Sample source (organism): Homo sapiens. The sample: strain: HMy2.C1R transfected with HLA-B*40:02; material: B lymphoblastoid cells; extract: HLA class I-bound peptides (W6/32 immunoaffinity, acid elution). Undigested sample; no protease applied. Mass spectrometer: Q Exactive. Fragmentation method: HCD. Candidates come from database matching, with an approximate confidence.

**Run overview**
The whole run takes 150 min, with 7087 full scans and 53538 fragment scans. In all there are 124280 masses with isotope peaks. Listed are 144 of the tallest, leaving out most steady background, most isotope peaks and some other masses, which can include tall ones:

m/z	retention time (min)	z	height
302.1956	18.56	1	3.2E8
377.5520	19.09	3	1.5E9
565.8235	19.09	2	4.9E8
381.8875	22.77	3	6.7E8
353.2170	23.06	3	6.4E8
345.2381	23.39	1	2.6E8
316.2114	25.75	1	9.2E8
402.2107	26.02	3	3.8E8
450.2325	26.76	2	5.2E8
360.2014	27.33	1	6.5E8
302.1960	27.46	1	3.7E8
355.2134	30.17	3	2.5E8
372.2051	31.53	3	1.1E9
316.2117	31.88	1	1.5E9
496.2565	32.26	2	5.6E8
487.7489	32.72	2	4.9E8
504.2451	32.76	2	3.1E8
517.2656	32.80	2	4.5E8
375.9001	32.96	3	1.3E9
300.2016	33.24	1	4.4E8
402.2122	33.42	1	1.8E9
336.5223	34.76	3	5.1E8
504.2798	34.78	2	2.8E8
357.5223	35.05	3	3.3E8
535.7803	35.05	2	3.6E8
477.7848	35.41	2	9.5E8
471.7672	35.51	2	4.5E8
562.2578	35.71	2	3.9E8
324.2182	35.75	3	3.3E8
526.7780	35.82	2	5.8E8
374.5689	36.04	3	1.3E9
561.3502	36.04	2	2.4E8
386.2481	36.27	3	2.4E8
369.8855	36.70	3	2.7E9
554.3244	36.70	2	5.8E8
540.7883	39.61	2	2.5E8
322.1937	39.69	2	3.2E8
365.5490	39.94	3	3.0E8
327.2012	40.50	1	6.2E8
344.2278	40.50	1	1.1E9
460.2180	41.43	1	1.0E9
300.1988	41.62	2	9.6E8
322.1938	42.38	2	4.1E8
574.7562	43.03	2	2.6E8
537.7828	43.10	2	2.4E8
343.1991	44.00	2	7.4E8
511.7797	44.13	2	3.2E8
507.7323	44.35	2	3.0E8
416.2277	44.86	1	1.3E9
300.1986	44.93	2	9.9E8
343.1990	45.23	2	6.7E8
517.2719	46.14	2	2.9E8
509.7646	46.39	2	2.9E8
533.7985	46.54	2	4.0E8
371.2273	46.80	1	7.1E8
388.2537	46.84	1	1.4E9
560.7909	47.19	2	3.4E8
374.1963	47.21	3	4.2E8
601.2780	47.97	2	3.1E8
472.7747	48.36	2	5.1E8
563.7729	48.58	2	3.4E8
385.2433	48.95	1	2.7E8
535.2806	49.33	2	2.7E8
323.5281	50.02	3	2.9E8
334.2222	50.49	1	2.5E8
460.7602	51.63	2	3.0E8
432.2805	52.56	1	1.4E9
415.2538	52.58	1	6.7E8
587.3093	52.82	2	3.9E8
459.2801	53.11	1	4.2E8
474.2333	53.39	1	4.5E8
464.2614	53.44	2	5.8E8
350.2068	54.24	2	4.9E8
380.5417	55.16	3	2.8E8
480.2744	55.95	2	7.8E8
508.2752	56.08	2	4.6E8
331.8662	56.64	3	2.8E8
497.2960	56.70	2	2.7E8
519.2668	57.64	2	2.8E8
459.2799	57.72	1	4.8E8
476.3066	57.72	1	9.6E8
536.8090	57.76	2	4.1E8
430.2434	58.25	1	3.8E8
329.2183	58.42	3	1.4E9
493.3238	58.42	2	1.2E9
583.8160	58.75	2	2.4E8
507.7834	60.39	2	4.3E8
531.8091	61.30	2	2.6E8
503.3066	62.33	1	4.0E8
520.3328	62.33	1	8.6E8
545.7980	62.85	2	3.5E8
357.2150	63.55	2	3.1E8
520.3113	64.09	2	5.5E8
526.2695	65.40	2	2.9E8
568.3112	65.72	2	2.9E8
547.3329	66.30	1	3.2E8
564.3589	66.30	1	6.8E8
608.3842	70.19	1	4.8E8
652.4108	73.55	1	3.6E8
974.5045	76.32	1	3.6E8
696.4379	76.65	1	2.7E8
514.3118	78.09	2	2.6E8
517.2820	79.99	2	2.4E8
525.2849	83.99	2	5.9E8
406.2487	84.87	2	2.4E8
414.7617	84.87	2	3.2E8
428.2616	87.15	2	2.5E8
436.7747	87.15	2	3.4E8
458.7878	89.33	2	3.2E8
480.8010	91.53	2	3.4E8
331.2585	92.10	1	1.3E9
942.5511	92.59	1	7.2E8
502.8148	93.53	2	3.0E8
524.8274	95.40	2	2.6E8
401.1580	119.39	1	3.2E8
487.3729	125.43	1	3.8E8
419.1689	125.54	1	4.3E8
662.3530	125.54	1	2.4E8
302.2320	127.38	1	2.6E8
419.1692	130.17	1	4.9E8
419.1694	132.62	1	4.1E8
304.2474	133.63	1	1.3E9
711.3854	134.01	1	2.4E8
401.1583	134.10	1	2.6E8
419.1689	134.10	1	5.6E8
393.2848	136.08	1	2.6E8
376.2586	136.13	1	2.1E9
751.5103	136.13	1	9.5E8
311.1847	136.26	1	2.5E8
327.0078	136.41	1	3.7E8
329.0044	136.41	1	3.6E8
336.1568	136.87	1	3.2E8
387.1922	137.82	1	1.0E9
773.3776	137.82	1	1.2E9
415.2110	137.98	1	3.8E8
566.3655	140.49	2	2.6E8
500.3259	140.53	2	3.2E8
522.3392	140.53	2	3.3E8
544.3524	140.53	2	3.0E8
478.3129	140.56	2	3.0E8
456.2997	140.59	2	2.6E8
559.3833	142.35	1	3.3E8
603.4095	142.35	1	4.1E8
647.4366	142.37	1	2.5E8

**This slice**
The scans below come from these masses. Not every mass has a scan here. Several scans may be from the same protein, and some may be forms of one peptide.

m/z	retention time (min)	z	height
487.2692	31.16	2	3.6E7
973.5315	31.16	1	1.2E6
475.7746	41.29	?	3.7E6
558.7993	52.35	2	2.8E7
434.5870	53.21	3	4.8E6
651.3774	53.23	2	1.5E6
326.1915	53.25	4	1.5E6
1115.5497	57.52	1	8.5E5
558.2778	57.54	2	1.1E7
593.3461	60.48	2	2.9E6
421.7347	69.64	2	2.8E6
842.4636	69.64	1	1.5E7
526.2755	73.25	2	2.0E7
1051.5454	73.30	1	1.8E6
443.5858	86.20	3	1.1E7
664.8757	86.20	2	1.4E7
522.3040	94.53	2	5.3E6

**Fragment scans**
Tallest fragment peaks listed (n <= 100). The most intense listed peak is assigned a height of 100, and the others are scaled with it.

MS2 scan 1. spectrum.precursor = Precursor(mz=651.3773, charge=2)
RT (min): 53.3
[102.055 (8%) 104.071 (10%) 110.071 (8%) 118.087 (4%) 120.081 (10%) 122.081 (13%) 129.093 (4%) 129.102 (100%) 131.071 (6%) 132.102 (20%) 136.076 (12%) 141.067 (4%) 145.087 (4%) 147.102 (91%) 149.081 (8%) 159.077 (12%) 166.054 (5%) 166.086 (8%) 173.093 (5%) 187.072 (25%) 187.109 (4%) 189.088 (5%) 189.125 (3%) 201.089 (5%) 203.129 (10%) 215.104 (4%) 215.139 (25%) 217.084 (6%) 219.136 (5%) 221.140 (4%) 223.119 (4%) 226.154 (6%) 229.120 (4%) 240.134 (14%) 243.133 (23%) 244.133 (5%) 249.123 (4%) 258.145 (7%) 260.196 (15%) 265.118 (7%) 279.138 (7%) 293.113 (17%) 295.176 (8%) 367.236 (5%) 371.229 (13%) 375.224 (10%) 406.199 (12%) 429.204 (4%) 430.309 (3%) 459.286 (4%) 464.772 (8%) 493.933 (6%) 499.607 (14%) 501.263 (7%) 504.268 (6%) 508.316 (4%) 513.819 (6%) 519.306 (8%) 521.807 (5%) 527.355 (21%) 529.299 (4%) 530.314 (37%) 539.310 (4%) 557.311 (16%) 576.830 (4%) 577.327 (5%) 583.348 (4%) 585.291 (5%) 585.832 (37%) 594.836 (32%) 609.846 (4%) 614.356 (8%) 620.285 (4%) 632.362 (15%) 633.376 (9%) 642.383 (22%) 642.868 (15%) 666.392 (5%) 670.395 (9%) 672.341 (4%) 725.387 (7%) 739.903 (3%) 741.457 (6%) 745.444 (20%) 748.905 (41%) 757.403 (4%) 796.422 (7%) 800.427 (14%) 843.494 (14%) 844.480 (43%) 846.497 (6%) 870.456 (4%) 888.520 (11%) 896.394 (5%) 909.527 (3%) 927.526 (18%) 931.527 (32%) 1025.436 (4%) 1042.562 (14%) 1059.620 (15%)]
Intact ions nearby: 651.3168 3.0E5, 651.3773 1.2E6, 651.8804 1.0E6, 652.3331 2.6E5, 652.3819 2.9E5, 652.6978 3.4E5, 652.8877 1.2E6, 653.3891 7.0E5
Rank 1: LEKWLKEDKL (0.99)
Source protein: Clathrin heavy chain 1 (CLTC, Q00610) (or a close relative)
Marked peaks: 102.06 Imm-E, 132.10 y1, 215.14 a2, 243.13 b2, 260.20 y2, 371.23 b3, 375.22 y3, 504.27 y4, 521.81 y8-NH3^2, 530.31 y8^2, 557.31 b4, 576.83 b9-H2O^2, 577.33 b9-NH3^2, 585.83 b9^2, 594.84 y9^2, 614.36 y5-H2O, 632.36 y5, 642.38 p-H2O^2, 642.87 p-NH3^2, 670.40 b5, 745.44 y6, 909.53 b7-H2O, 927.53 b7, 931.53 y7, 1042.56 b8, 1059.62 y8

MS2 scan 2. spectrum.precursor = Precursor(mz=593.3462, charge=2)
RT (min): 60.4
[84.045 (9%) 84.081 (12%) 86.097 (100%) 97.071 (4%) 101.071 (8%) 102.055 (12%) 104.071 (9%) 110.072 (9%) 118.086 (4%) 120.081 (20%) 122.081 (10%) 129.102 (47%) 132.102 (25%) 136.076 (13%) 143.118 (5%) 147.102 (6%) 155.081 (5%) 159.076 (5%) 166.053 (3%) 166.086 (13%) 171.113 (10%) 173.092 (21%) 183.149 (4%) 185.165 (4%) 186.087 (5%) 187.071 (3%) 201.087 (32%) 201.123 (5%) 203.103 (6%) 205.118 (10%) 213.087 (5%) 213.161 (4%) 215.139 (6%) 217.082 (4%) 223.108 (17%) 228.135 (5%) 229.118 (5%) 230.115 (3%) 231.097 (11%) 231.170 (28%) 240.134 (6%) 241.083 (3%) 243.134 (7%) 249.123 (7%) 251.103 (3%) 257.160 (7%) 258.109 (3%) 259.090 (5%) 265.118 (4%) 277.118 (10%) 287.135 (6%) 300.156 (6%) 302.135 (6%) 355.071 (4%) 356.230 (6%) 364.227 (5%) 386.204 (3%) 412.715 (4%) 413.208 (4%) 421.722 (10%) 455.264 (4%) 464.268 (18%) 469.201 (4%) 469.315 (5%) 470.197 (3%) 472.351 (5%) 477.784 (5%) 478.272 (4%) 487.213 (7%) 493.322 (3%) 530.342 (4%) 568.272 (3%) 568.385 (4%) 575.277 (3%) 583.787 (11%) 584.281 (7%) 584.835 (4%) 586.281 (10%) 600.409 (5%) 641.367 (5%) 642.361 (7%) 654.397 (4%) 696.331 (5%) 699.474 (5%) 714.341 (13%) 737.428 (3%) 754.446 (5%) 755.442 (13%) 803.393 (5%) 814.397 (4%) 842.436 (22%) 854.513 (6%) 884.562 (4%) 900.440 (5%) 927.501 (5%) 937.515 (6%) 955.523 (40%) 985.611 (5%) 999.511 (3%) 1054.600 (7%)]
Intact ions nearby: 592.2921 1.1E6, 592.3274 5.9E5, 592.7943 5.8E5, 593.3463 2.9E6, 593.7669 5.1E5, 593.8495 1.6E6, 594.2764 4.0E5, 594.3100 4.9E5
Rank 1: AETGQVQKIVL (0.99)
Source protein: Clathrin heavy chain 1 (CLTC, Q00610)
Marked peaks: 84.05 Imm-E-H2O, 84.08 Imm-K-NH3, 86.10 Imm-L/I, 101.07 Imm-Q, 102.06 Imm-E, 132.10 y1, 159.08 int TG, 173.09 a2, 186.09 int GQ, 201.09 b2, 203.10 int ET-CO, 213.09 int ET-H2O, 213.16 y2-H2O, 228.14 int QV, 231.10 int ET, 231.17 y2, 257.16 int QK, 287.14 int TGQ, 302.14 b3, 356.23 int VQK, 386.20 int TGQV, 412.72 b8-H2O^2, 413.21 b8-NH3^2, 421.72 b8^2, 469.20 b5-H2O, 469.32 int VQKI, 472.35 y4, 478.27 b9^2, 487.21 b5, 568.27 b6-H2O, 584.84 p-NH3^2, 586.28 b6, 600.41 y5, 696.33 b7-H2O, 699.47 y6, 714.34 b7, 842.44 b8, 884.56 y8, 937.52 b9-H2O, 955.52 b9, 985.61 y9, 1054.60 b10

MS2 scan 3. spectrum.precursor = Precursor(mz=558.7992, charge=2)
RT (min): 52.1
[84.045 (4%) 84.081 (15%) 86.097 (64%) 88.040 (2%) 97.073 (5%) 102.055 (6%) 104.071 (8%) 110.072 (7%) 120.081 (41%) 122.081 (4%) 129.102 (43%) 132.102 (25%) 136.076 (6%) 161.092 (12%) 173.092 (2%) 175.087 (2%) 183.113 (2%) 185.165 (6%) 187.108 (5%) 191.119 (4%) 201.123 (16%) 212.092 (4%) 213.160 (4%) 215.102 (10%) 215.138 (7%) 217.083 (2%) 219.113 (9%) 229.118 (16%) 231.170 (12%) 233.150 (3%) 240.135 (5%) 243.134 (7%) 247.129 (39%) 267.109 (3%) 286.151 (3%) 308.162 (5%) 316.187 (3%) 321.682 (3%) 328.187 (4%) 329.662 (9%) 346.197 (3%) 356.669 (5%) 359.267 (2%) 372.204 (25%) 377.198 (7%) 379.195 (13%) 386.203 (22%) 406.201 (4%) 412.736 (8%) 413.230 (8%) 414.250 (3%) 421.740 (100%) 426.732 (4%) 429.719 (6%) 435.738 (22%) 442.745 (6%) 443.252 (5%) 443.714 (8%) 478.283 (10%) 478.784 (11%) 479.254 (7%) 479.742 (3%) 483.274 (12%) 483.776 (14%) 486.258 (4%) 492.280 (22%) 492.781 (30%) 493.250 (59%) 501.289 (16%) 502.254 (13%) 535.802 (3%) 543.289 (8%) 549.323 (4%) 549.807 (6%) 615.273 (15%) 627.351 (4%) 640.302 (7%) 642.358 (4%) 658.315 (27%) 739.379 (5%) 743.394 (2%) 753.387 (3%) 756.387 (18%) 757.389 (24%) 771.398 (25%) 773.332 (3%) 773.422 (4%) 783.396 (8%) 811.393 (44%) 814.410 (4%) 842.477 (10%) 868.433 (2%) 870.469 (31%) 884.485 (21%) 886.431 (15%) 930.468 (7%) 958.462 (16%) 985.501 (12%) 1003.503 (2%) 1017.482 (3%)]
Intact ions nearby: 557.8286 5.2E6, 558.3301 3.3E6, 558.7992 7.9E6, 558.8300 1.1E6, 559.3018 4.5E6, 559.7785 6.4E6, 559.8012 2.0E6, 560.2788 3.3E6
Rank 1: REKEDLVDL (0.99)
Source protein: E3 ubiquitin-protein ligase RNF34 (RNF34, Q969K3)
Marked peaks: 84.05 Imm-E-H2O, 84.08 Imm-K-NH3, 86.10 Imm-L/I, 88.04 Imm-D, 102.06 Imm-E, 132.10 y1, 229.12 y2-H2O, 247.13 y2, 286.15 b2, 328.19 y3-H2O, 329.66 b5^2, 346.20 y3, 377.20 b6-H2O^2, 386.20 b6^2, 414.25 b3, 426.73 b7-H2O^2, 435.74 b7^2, 486.26 int KEDL, 493.25 b8^2, 543.29 b4, 640.30 b5-H2O, 658.32 b5, 753.39 b6-H2O, 771.40 b6, 842.48 a7, 870.47 b7, 985.50 b8

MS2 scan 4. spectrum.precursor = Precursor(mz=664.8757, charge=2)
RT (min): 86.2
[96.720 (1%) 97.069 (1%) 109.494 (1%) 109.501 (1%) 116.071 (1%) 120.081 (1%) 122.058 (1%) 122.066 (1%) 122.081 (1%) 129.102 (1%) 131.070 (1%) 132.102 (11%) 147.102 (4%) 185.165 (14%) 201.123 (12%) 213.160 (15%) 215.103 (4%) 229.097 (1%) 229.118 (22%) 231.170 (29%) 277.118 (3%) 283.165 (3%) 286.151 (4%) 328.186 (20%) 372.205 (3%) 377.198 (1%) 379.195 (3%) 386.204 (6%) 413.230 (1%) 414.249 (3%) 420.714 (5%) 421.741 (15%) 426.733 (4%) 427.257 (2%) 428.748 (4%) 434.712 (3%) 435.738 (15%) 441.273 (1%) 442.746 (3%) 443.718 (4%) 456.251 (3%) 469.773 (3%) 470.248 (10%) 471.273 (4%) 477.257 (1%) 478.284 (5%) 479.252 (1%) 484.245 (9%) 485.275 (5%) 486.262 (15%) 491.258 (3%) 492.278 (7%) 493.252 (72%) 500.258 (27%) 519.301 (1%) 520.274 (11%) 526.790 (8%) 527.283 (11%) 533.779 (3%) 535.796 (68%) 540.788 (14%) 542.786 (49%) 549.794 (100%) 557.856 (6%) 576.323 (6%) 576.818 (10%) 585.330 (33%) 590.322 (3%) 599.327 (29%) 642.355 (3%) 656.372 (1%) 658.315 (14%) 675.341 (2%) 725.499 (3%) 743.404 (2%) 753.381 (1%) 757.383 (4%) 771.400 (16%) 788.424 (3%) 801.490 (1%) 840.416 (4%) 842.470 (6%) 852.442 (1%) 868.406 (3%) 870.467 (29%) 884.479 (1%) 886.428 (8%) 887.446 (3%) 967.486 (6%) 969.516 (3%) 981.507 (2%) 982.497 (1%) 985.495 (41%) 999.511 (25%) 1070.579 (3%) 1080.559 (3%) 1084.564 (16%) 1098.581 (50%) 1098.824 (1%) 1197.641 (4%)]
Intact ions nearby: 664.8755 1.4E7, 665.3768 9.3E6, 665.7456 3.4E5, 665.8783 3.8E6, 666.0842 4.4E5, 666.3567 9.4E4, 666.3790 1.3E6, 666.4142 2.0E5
Relative to scan 3, the neutral mass is about 212.15 Da heavier. Shared peaks include scan 3's b5, b6, b6^2, b7, b7^2, b8, b8^2 and y1.
Rank 1: REKEDLVDLVL (0.99)
Source protein: E3 ubiquitin-protein ligase RNF34 (RNF34, Q969K3)
Marked peaks: 132.10 y1, 201.12 int DL-CO, 213.16 y2-H2O, 215.10 int VD, 229.12 int DL, 231.17 y2, 286.15 b2, 328.19 int DLV, 377.20 b6-H2O^2, 386.20 b6^2, 414.25 b3, 426.73 b7-H2O^2, 427.26 int VDLV, 435.74 b7^2, 441.27 y4-H2O, 484.25 b8-H2O^2, 493.25 b8^2, 540.79 b9-H2O^2, 549.79 b9^2, 590.32 b10-H2O^2, 599.33 b10^2, 658.32 b5, 743.40 a6, 771.40 b6, 842.47 a7, 870.47 b7, 967.49 b8-H2O, 985.50 b8, 1070.58 a9, 1080.56 b9-H2O, 1098.58 b9, 1197.64 b10

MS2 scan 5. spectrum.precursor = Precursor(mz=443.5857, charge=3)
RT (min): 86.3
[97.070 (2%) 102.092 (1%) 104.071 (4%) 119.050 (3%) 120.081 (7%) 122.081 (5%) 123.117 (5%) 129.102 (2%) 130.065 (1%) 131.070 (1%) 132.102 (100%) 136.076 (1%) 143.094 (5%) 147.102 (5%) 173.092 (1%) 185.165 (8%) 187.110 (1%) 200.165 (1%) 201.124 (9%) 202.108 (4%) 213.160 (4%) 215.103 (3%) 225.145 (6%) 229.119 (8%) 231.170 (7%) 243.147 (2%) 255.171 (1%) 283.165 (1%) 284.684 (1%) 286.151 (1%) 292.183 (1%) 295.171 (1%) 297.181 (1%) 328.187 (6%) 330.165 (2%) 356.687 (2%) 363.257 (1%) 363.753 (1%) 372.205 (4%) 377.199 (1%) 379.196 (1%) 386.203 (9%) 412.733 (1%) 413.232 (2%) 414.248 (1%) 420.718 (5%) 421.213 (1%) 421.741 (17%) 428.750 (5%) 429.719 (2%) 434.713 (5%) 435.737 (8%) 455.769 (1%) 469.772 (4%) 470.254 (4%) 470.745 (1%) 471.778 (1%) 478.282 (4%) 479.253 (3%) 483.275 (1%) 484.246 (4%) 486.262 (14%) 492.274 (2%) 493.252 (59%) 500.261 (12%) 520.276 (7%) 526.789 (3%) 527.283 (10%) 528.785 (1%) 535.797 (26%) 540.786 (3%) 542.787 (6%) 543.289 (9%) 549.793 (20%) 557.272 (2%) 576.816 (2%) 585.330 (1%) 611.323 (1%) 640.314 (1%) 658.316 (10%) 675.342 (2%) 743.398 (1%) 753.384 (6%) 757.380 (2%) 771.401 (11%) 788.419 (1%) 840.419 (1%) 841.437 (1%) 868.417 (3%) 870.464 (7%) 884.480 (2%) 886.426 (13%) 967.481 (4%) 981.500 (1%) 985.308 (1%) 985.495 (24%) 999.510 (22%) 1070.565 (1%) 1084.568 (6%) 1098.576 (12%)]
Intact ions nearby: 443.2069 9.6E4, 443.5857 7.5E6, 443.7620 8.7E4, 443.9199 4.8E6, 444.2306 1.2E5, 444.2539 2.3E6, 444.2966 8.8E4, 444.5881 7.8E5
Same neutral mass as scan 4, at another charge and at about the same time. The peaks in common include scan 4's b7, b7^2, b8, b8^2, b9, b9^2, y1 and y2.
Rank 1: REKEDLVDLVL (0.99)
Source protein: E3 ubiquitin-protein ligase RNF34 (RNF34, Q969K3)
Marked peaks: 132.10 y1, 187.11 int VD-CO, 201.12 int DL-CO, 213.16 y2-H2O, 215.10 int VD, 229.12 int DL, 231.17 y2, 286.15 b2, 328.19 int DLV, 377.20 b6-H2O^2, 386.20 b6^2, 414.25 b3, 435.74 b7^2, 484.25 b8-H2O^2, 493.25 b8^2, 540.79 b9-H2O^2, 543.29 b4, 549.79 b9^2, 658.32 b5, 753.38 b6-H2O, 771.40 b6, 870.46 b7, 967.48 b8-H2O, 985.50 b8, 1098.58 b9

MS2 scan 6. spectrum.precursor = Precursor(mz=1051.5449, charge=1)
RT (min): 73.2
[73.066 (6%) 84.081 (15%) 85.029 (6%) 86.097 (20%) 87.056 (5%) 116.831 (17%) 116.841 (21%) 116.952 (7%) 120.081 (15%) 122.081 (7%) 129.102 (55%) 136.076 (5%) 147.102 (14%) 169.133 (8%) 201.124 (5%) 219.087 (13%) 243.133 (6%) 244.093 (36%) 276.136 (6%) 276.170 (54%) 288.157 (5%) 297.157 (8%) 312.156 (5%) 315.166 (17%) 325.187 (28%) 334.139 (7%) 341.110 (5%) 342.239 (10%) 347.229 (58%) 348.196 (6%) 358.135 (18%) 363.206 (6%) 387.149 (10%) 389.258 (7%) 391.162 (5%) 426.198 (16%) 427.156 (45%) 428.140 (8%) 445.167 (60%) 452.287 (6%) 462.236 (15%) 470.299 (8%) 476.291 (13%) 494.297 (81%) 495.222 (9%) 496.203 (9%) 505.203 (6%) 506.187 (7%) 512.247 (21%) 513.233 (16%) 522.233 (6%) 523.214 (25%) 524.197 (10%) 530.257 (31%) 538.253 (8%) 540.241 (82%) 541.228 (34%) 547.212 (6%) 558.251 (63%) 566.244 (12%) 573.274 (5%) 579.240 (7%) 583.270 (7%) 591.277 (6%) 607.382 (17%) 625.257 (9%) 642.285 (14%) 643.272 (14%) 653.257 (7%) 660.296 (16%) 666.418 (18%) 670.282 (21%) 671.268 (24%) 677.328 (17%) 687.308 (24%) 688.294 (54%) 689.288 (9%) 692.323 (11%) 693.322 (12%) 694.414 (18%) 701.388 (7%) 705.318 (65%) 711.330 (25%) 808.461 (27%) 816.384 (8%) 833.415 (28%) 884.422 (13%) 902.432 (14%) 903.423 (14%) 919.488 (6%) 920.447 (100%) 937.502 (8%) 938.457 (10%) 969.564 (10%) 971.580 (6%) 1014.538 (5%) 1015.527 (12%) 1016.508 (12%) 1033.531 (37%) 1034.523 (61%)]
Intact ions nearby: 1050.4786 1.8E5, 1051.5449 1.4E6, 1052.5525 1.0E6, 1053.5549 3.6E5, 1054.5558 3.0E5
Rank 1: NENSLFKSL (0.99)
Source protein: Clathrin heavy chain 1 (CLTC, Q00610)
Marked peaks: 84.08 Imm-K-NH3, 86.10 Imm-L/I, 87.06 a1, 120.08 Imm-F, 201.12 y2-H2O, 244.09 b2, 276.17 int FK, 297.16 int NSL-H2O, 315.17 int NSL, 347.23 y3, 358.14 b3, 427.16 b4-H2O, 428.14 b4-NH3, 445.17 b4, 462.24 int NSLF, 476.29 y4-H2O, 494.30 y4, 530.26 a5, 540.24 b5-H2O, 541.23 b5-NH3, 558.25 b5, 607.38 y5, 677.33 a6, 687.31 b6-H2O, 688.29 b6-NH3, 694.41 y6, 705.32 b6, 808.46 y7, 816.38 b7-NH3, 833.42 b7, 902.43 b8-H2O, 903.42 b8-NH3, 919.49 y8-H2O, 920.45 b8, 937.50 y8, 1033.53 p-H2O, 1034.52 p-NH3

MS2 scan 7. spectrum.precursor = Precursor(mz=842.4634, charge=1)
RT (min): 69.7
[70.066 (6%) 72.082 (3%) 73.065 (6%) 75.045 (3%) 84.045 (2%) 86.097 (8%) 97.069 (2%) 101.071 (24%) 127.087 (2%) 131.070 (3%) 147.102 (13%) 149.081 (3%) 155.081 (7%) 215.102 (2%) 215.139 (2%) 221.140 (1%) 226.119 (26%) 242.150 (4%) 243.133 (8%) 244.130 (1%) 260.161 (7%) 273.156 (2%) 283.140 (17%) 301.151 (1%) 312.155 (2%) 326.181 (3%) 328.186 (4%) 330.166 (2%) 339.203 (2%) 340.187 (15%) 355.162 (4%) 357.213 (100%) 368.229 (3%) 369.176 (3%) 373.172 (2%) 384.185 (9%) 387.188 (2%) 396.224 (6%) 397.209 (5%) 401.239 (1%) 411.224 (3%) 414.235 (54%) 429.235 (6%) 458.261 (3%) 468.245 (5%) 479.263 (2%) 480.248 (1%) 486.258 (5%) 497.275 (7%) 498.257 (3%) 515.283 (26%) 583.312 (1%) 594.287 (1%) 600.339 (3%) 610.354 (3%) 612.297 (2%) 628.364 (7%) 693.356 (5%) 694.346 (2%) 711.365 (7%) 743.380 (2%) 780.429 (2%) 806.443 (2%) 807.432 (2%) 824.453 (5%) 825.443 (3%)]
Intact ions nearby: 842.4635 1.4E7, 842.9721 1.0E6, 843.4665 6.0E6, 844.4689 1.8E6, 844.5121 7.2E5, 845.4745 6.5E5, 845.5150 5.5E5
Rank 1: VDLTGPQL (0.99)
Source protein: Proteasome subunit beta type-10 (PSMB10, P40306)
Marked peaks: 70.07 Imm-P, 72.08 Imm-V, 84.05 Imm-Q-NH3, 86.10 Imm-L/I, 101.07 Imm-Q, 127.09 int GP-CO, 155.08 int GP, 215.10 b2, 215.14 int LT, 226.12 int PQ, 242.15 y2-H2O, 260.16 y2, 283.14 int GPQ, 312.16 int DLT-H2O, 328.19 b3, 330.17 int DLT, 339.20 y3-H2O, 357.21 y3, 384.19 int TGPQ, 387.19 int DLTG, 396.22 y4-H2O, 397.21 y4-NH3, 401.24 a4, 411.22 b4-H2O, 414.24 y4, 429.24 b4, 458.26 a5, 468.25 b5-H2O, 486.26 b5, 497.28 y5-H2O, 498.26 y5-NH3, 515.28 y5, 583.31 b6, 610.35 y6-H2O, 628.36 y6, 693.36 b7-H2O, 694.35 b7-NH3, 711.37 b7, 824.45 p-H2O, 825.44 p-NH3

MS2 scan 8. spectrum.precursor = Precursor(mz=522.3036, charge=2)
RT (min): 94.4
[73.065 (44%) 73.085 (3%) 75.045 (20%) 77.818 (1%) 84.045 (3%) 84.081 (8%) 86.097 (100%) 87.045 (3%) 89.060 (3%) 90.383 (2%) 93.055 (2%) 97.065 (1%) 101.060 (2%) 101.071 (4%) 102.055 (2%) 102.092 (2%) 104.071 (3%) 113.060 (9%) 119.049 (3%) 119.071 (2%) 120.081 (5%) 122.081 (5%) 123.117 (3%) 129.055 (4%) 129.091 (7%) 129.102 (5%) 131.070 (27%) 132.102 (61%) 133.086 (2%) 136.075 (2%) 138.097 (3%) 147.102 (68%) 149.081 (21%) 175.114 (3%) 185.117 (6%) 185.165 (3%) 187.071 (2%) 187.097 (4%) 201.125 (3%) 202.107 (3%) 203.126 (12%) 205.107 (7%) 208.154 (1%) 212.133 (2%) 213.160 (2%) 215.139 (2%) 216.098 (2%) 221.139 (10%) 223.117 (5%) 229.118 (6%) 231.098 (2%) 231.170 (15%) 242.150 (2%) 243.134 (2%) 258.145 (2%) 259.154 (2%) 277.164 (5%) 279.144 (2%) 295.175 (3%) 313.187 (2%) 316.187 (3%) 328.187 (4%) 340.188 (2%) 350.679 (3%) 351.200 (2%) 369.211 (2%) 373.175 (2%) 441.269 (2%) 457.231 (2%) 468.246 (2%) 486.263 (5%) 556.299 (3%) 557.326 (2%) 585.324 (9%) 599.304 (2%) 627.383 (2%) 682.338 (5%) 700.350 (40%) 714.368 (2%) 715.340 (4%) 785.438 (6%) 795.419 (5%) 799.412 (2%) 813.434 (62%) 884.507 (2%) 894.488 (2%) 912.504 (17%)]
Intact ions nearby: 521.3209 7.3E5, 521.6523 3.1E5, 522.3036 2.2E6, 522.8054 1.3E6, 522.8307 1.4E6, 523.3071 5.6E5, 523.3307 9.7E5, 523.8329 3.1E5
Against scan 5, this peptide measures about 285.14 Da lighter. Recurring here: scan 5's y1 and y2. Shifted by that mass, divided by the ion's charge: scan 5's b4 to 258.15 (b2 here), b5 to 373.18 (b3 here), b7 to 585.32 (b5 here), b8 to 700.35 (b6 here), b8^2 to 350.68 (b6^2 here).
Rank 1: KEDLVDLVL (0.99)
Source protein: E3 ubiquitin-protein ligase RNF34 (RNF34, Q969K3)
Marked peaks: 84.05 Imm-E-H2O, 84.08 Imm-K-NH3, 86.10 Imm-L/I, 102.06 Imm-E, 132.10 y1, 201.13 int DL-CO, 213.16 y2-H2O, 229.12 int DL, 231.17 y2, 258.15 b2, 328.19 int DLV, 350.68 b6^2, 373.18 b3, 441.27 y4-H2O, 457.23 int EDLV, 468.25 b4-H2O, 557.33 a5, 585.32 b5, 682.34 b6-H2O, 700.35 b6, 785.44 a7, 795.42 b7-H2O, 813.43 b7, 884.51 a8, 894.49 b8-H2O, 912.50 b8

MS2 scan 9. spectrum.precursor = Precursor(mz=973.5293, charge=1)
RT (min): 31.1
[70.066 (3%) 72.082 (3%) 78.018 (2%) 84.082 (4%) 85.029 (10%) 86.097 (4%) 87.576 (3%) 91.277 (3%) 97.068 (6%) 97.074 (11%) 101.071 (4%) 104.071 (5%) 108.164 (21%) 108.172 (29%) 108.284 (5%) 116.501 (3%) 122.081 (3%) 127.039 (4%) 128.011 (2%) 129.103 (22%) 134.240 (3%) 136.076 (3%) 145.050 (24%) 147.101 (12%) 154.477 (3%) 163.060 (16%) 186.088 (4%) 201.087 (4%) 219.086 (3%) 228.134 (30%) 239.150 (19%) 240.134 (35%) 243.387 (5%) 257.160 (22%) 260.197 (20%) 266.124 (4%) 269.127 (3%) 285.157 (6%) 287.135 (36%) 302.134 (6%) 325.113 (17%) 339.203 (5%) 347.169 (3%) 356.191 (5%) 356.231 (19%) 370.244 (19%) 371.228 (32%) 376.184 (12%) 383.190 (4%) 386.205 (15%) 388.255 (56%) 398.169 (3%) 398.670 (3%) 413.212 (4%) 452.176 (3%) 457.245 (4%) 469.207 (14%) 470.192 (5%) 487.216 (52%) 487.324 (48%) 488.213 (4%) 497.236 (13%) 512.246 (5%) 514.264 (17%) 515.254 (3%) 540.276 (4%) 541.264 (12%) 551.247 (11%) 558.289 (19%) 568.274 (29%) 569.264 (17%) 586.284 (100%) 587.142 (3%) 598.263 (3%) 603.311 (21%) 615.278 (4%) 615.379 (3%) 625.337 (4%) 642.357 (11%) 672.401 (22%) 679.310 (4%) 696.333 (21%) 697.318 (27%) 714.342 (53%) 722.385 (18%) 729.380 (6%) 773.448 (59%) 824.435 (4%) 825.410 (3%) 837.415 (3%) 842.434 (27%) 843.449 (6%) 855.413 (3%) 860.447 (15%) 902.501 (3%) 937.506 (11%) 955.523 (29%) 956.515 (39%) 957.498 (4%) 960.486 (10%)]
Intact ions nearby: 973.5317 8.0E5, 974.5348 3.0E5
Relative to scan 2, the neutral mass is about 212.16 Da lighter. Recurring here: scan 2's b2, b3, b5, b6, b7 and b8. Shifted by that mass: scan 2's y4 to 260.20 (y2 here), y5 to 388.26 (y3 here), y6 to 487.32 (y4 here), y8 to 672.40 (y6 here), y9 to 773.45 (y7 here).
Rank 1: AETGQVQKI (0.99)
Source protein: Clathrin heavy chain 1 (CLTC, Q00610)
Marked peaks: 72.08 Imm-V, 84.08 Imm-K-NH3, 86.10 Imm-L/I, 101.07 Imm-Q, 186.09 int GQ, 201.09 b2, 228.13 int QV, 257.16 int QK, 260.20 y2, 285.16 int GQV, 287.14 int TGQ, 302.13 b3, 356.19 int QVQ, 356.23 int VQK, 370.24 y3-H2O, 386.21 int TGQV, 388.26 y3, 413.21 int GQVQ, 469.21 b5-H2O, 470.19 b5-NH3, 487.22 b5, 487.32 y4, 558.29 a6, 568.27 b6-H2O, 586.28 b6, 615.38 y5, 672.40 y6, 696.33 b7-H2O, 697.32 b7-NH3, 714.34 b7, 773.45 y7, 824.44 b8-H2O, 825.41 b8-NH3, 842.43 b8, 902.50 y8, 955.52 p-H2O

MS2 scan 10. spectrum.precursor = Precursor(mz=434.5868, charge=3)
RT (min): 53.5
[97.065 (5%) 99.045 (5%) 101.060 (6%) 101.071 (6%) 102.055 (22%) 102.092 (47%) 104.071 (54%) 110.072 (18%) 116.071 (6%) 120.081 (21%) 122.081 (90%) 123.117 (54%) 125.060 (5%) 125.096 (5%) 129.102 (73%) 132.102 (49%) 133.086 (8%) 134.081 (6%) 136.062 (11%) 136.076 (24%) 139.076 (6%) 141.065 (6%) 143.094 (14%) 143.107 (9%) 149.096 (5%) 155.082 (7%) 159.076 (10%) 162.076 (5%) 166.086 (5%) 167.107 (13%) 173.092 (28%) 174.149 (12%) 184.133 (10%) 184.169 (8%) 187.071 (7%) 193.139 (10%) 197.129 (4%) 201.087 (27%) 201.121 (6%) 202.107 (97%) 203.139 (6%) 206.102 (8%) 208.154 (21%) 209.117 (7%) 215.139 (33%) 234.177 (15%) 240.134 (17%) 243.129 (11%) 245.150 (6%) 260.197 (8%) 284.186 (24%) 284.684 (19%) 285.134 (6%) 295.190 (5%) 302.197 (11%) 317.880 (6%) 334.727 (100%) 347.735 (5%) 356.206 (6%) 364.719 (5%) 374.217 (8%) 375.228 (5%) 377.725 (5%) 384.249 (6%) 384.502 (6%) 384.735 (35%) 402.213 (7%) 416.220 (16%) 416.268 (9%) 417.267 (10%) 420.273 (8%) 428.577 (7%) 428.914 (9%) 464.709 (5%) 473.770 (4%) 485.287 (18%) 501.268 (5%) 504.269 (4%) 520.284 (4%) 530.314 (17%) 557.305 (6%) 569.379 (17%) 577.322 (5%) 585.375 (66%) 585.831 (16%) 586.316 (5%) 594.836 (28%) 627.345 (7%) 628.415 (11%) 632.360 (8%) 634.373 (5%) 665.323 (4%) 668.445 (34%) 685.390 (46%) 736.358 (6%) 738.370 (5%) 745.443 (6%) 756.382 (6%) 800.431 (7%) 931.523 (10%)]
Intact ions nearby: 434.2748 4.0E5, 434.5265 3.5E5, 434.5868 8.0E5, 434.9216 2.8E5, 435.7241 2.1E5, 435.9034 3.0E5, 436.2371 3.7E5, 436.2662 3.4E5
Same neutral mass as scan 1, at another charge and at about the same time. The peaks in common include that scan's y2, y3, y4, y5, y6, y7, y8^2 and y9^2.
Rank 1: LEKWLKEDKL (0.90)
Source protein: Clathrin heavy chain 1 (CLTC, Q00610) (or a close relative)
Marked peaks: 102.06 Imm-E, 132.10 y1, 215.14 a2, 243.13 b2, 260.20 y2, 364.72 y6-NH3^2, 375.23 y3, 428.58 p-H2O^3, 428.91 p-NH3^3, 504.27 y4, 530.31 y8^2, 557.31 b4, 577.32 b9-NH3^2, 585.83 b9^2, 586.32 y9-NH3^2, 594.84 y9^2, 632.36 y5, 745.44 y6, 931.52 y7

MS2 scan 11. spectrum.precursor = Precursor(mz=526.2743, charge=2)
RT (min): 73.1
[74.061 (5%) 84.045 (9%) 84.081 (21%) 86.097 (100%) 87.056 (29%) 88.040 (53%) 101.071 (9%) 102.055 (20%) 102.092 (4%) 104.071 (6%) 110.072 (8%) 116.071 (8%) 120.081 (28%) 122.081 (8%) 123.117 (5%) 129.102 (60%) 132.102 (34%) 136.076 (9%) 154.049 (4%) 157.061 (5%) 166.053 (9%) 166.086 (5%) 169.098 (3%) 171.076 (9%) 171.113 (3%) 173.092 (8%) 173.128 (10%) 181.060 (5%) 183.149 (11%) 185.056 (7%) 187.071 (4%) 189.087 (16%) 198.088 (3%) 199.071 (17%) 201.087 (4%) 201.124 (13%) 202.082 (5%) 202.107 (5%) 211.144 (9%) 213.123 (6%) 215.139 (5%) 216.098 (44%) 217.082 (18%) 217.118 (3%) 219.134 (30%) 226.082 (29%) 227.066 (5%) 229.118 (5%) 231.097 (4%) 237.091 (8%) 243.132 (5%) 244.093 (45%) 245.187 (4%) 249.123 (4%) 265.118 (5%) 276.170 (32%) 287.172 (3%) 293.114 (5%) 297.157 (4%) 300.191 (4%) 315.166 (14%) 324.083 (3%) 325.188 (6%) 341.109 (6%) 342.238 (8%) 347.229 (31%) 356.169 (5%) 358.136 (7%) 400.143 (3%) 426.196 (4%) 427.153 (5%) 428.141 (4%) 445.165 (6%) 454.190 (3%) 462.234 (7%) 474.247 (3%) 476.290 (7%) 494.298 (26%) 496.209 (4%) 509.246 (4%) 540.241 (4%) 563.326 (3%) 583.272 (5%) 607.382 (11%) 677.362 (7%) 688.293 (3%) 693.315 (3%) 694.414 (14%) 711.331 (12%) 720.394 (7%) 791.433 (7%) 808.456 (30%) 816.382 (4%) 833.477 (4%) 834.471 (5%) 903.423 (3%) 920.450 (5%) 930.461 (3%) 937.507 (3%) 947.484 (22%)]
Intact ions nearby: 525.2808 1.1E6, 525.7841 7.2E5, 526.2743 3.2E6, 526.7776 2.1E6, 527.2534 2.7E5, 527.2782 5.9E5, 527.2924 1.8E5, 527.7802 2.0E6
Same neutral mass as scan 6, in a different charge state and at about the same time. Recurring here: scan 6's b4, b8, y3, y4, y5, y6, y7 and y8.
Rank 1: NENSLFKSL (0.99)
Source protein: Clathrin heavy chain 1 (CLTC, Q00610)
Marked peaks: 84.05 Imm-E-H2O, 84.08 Imm-K-NH3, 86.10 Imm-L/I, 87.06 a1, 102.06 Imm-E, 120.08 Imm-F, 132.10 y1, 201.12 y2-H2O, 202.08 int NS, 216.10 a2, 219.13 y2, 226.08 b2-H2O, 227.07 b2-NH3, 244.09 b2, 276.17 int FK, 297.16 int NSL-H2O, 315.17 int NSL, 341.11 b3-NH3, 347.23 y3, 358.14 b3, 427.15 b4-H2O, 428.14 b4-NH3, 445.17 b4, 462.23 int NSLF, 476.29 y4-H2O, 494.30 y4, 540.24 b5-H2O, 607.38 y5, 688.29 b6-NH3, 694.41 y6, 791.43 y7-NH3, 808.46 y7, 816.38 b7-NH3, 903.42 b8-NH3, 920.45 b8, 937.51 y8

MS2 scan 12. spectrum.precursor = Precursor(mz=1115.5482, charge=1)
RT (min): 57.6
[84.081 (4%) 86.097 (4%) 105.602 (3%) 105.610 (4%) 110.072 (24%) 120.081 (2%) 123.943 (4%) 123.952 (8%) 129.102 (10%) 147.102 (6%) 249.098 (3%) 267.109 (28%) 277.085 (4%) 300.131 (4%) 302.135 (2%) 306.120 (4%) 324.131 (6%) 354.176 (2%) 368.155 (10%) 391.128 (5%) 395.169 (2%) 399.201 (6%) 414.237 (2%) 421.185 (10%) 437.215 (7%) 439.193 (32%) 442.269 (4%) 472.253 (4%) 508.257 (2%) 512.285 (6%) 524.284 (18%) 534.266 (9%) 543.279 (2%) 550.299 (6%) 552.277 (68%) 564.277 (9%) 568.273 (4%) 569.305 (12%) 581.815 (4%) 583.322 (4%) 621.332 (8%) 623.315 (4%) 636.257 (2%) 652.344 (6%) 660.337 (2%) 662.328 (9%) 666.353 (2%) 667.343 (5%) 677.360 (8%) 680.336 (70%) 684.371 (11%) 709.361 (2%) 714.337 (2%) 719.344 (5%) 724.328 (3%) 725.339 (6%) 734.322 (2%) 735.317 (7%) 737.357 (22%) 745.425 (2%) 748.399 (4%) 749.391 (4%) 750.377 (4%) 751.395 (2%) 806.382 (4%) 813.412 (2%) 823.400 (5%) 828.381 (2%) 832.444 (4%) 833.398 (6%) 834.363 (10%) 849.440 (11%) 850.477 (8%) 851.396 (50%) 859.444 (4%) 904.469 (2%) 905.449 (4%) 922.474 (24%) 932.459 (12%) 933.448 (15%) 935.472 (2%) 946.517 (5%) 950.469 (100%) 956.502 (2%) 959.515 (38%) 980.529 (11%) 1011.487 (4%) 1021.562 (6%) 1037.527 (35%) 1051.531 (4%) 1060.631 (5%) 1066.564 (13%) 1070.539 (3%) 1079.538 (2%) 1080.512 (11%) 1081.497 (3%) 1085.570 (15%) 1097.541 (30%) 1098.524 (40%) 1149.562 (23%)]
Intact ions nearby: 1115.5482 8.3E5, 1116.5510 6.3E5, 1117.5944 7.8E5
Rank 1: HETALQGNVF (0.99)
Source protein: Death effector domain-containing protein (DEDD, O75618)
Marked peaks: 86.10 Imm-L/I, 110.07 Imm-H, 120.08 Imm-F, 267.11 b2, 300.13 int QGN, 302.14 int ETA, 368.16 b3, 399.20 int QGNV, 414.24 int TALQ, 439.19 b4, 524.28 a5, 534.27 b5-H2O, 552.28 b5, 564.28 y5, 652.34 a6, 660.34 y6-NH3, 662.33 b6-H2O, 677.36 y6, 680.34 b6, 709.36 a7, 719.34 b7-H2O, 737.36 b7, 748.40 y7, 823.40 a8, 849.44 y8, 851.40 b8, 922.47 a9, 932.46 b9-H2O, 933.45 b9-NH3, 950.47 b9, 1097.54 p-H2O, 1098.52 p-NH3

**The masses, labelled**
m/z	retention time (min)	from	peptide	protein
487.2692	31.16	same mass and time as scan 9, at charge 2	AETGQVQKI	CLTC
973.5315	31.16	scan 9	AETGQVQKI	CLTC
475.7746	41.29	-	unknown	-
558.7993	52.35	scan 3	REKEDLVDL	RNF34
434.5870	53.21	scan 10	LEKWLKEDKL	CLTC (or a close relative)
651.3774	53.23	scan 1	LEKWLKEDKL	CLTC (or a close relative)
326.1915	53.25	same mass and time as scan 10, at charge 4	LEKWLKEDKL	CLTC (or a close relative)
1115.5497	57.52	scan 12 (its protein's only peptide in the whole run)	HETALQGNVF	DEDD (rests on one peptide)
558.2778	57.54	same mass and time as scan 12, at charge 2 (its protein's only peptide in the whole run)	HETALQGNVF	DEDD (rests on one peptide)
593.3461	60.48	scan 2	AETGQVQKIVL	CLTC
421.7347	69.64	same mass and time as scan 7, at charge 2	VDLTGPQL	PSMB10
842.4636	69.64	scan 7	VDLTGPQL	PSMB10
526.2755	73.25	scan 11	NENSLFKSL	CLTC
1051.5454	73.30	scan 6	NENSLFKSL	CLTC
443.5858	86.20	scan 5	REKEDLVDLVL	RNF34
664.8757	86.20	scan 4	REKEDLVDLVL	RNF34
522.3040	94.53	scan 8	KEDLVDLVL	RNF34

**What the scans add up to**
- Scans 1, 2, 6, 9, 10 and 11: 4 peptides of Clathrin heavy chain 1 (CLTC, Q00610). These scans cover residues 448-457, 493-503 and 935-943 of its 1675 residues. 1 of the peptides could also come from a close relative.
- Scans 3, 4, 5 and 8: 3 peptides of E3 ubiquitin-protein ligase RNF34 (RNF34, Q969K3). These scans cover residues 138-148 of its 372 residues.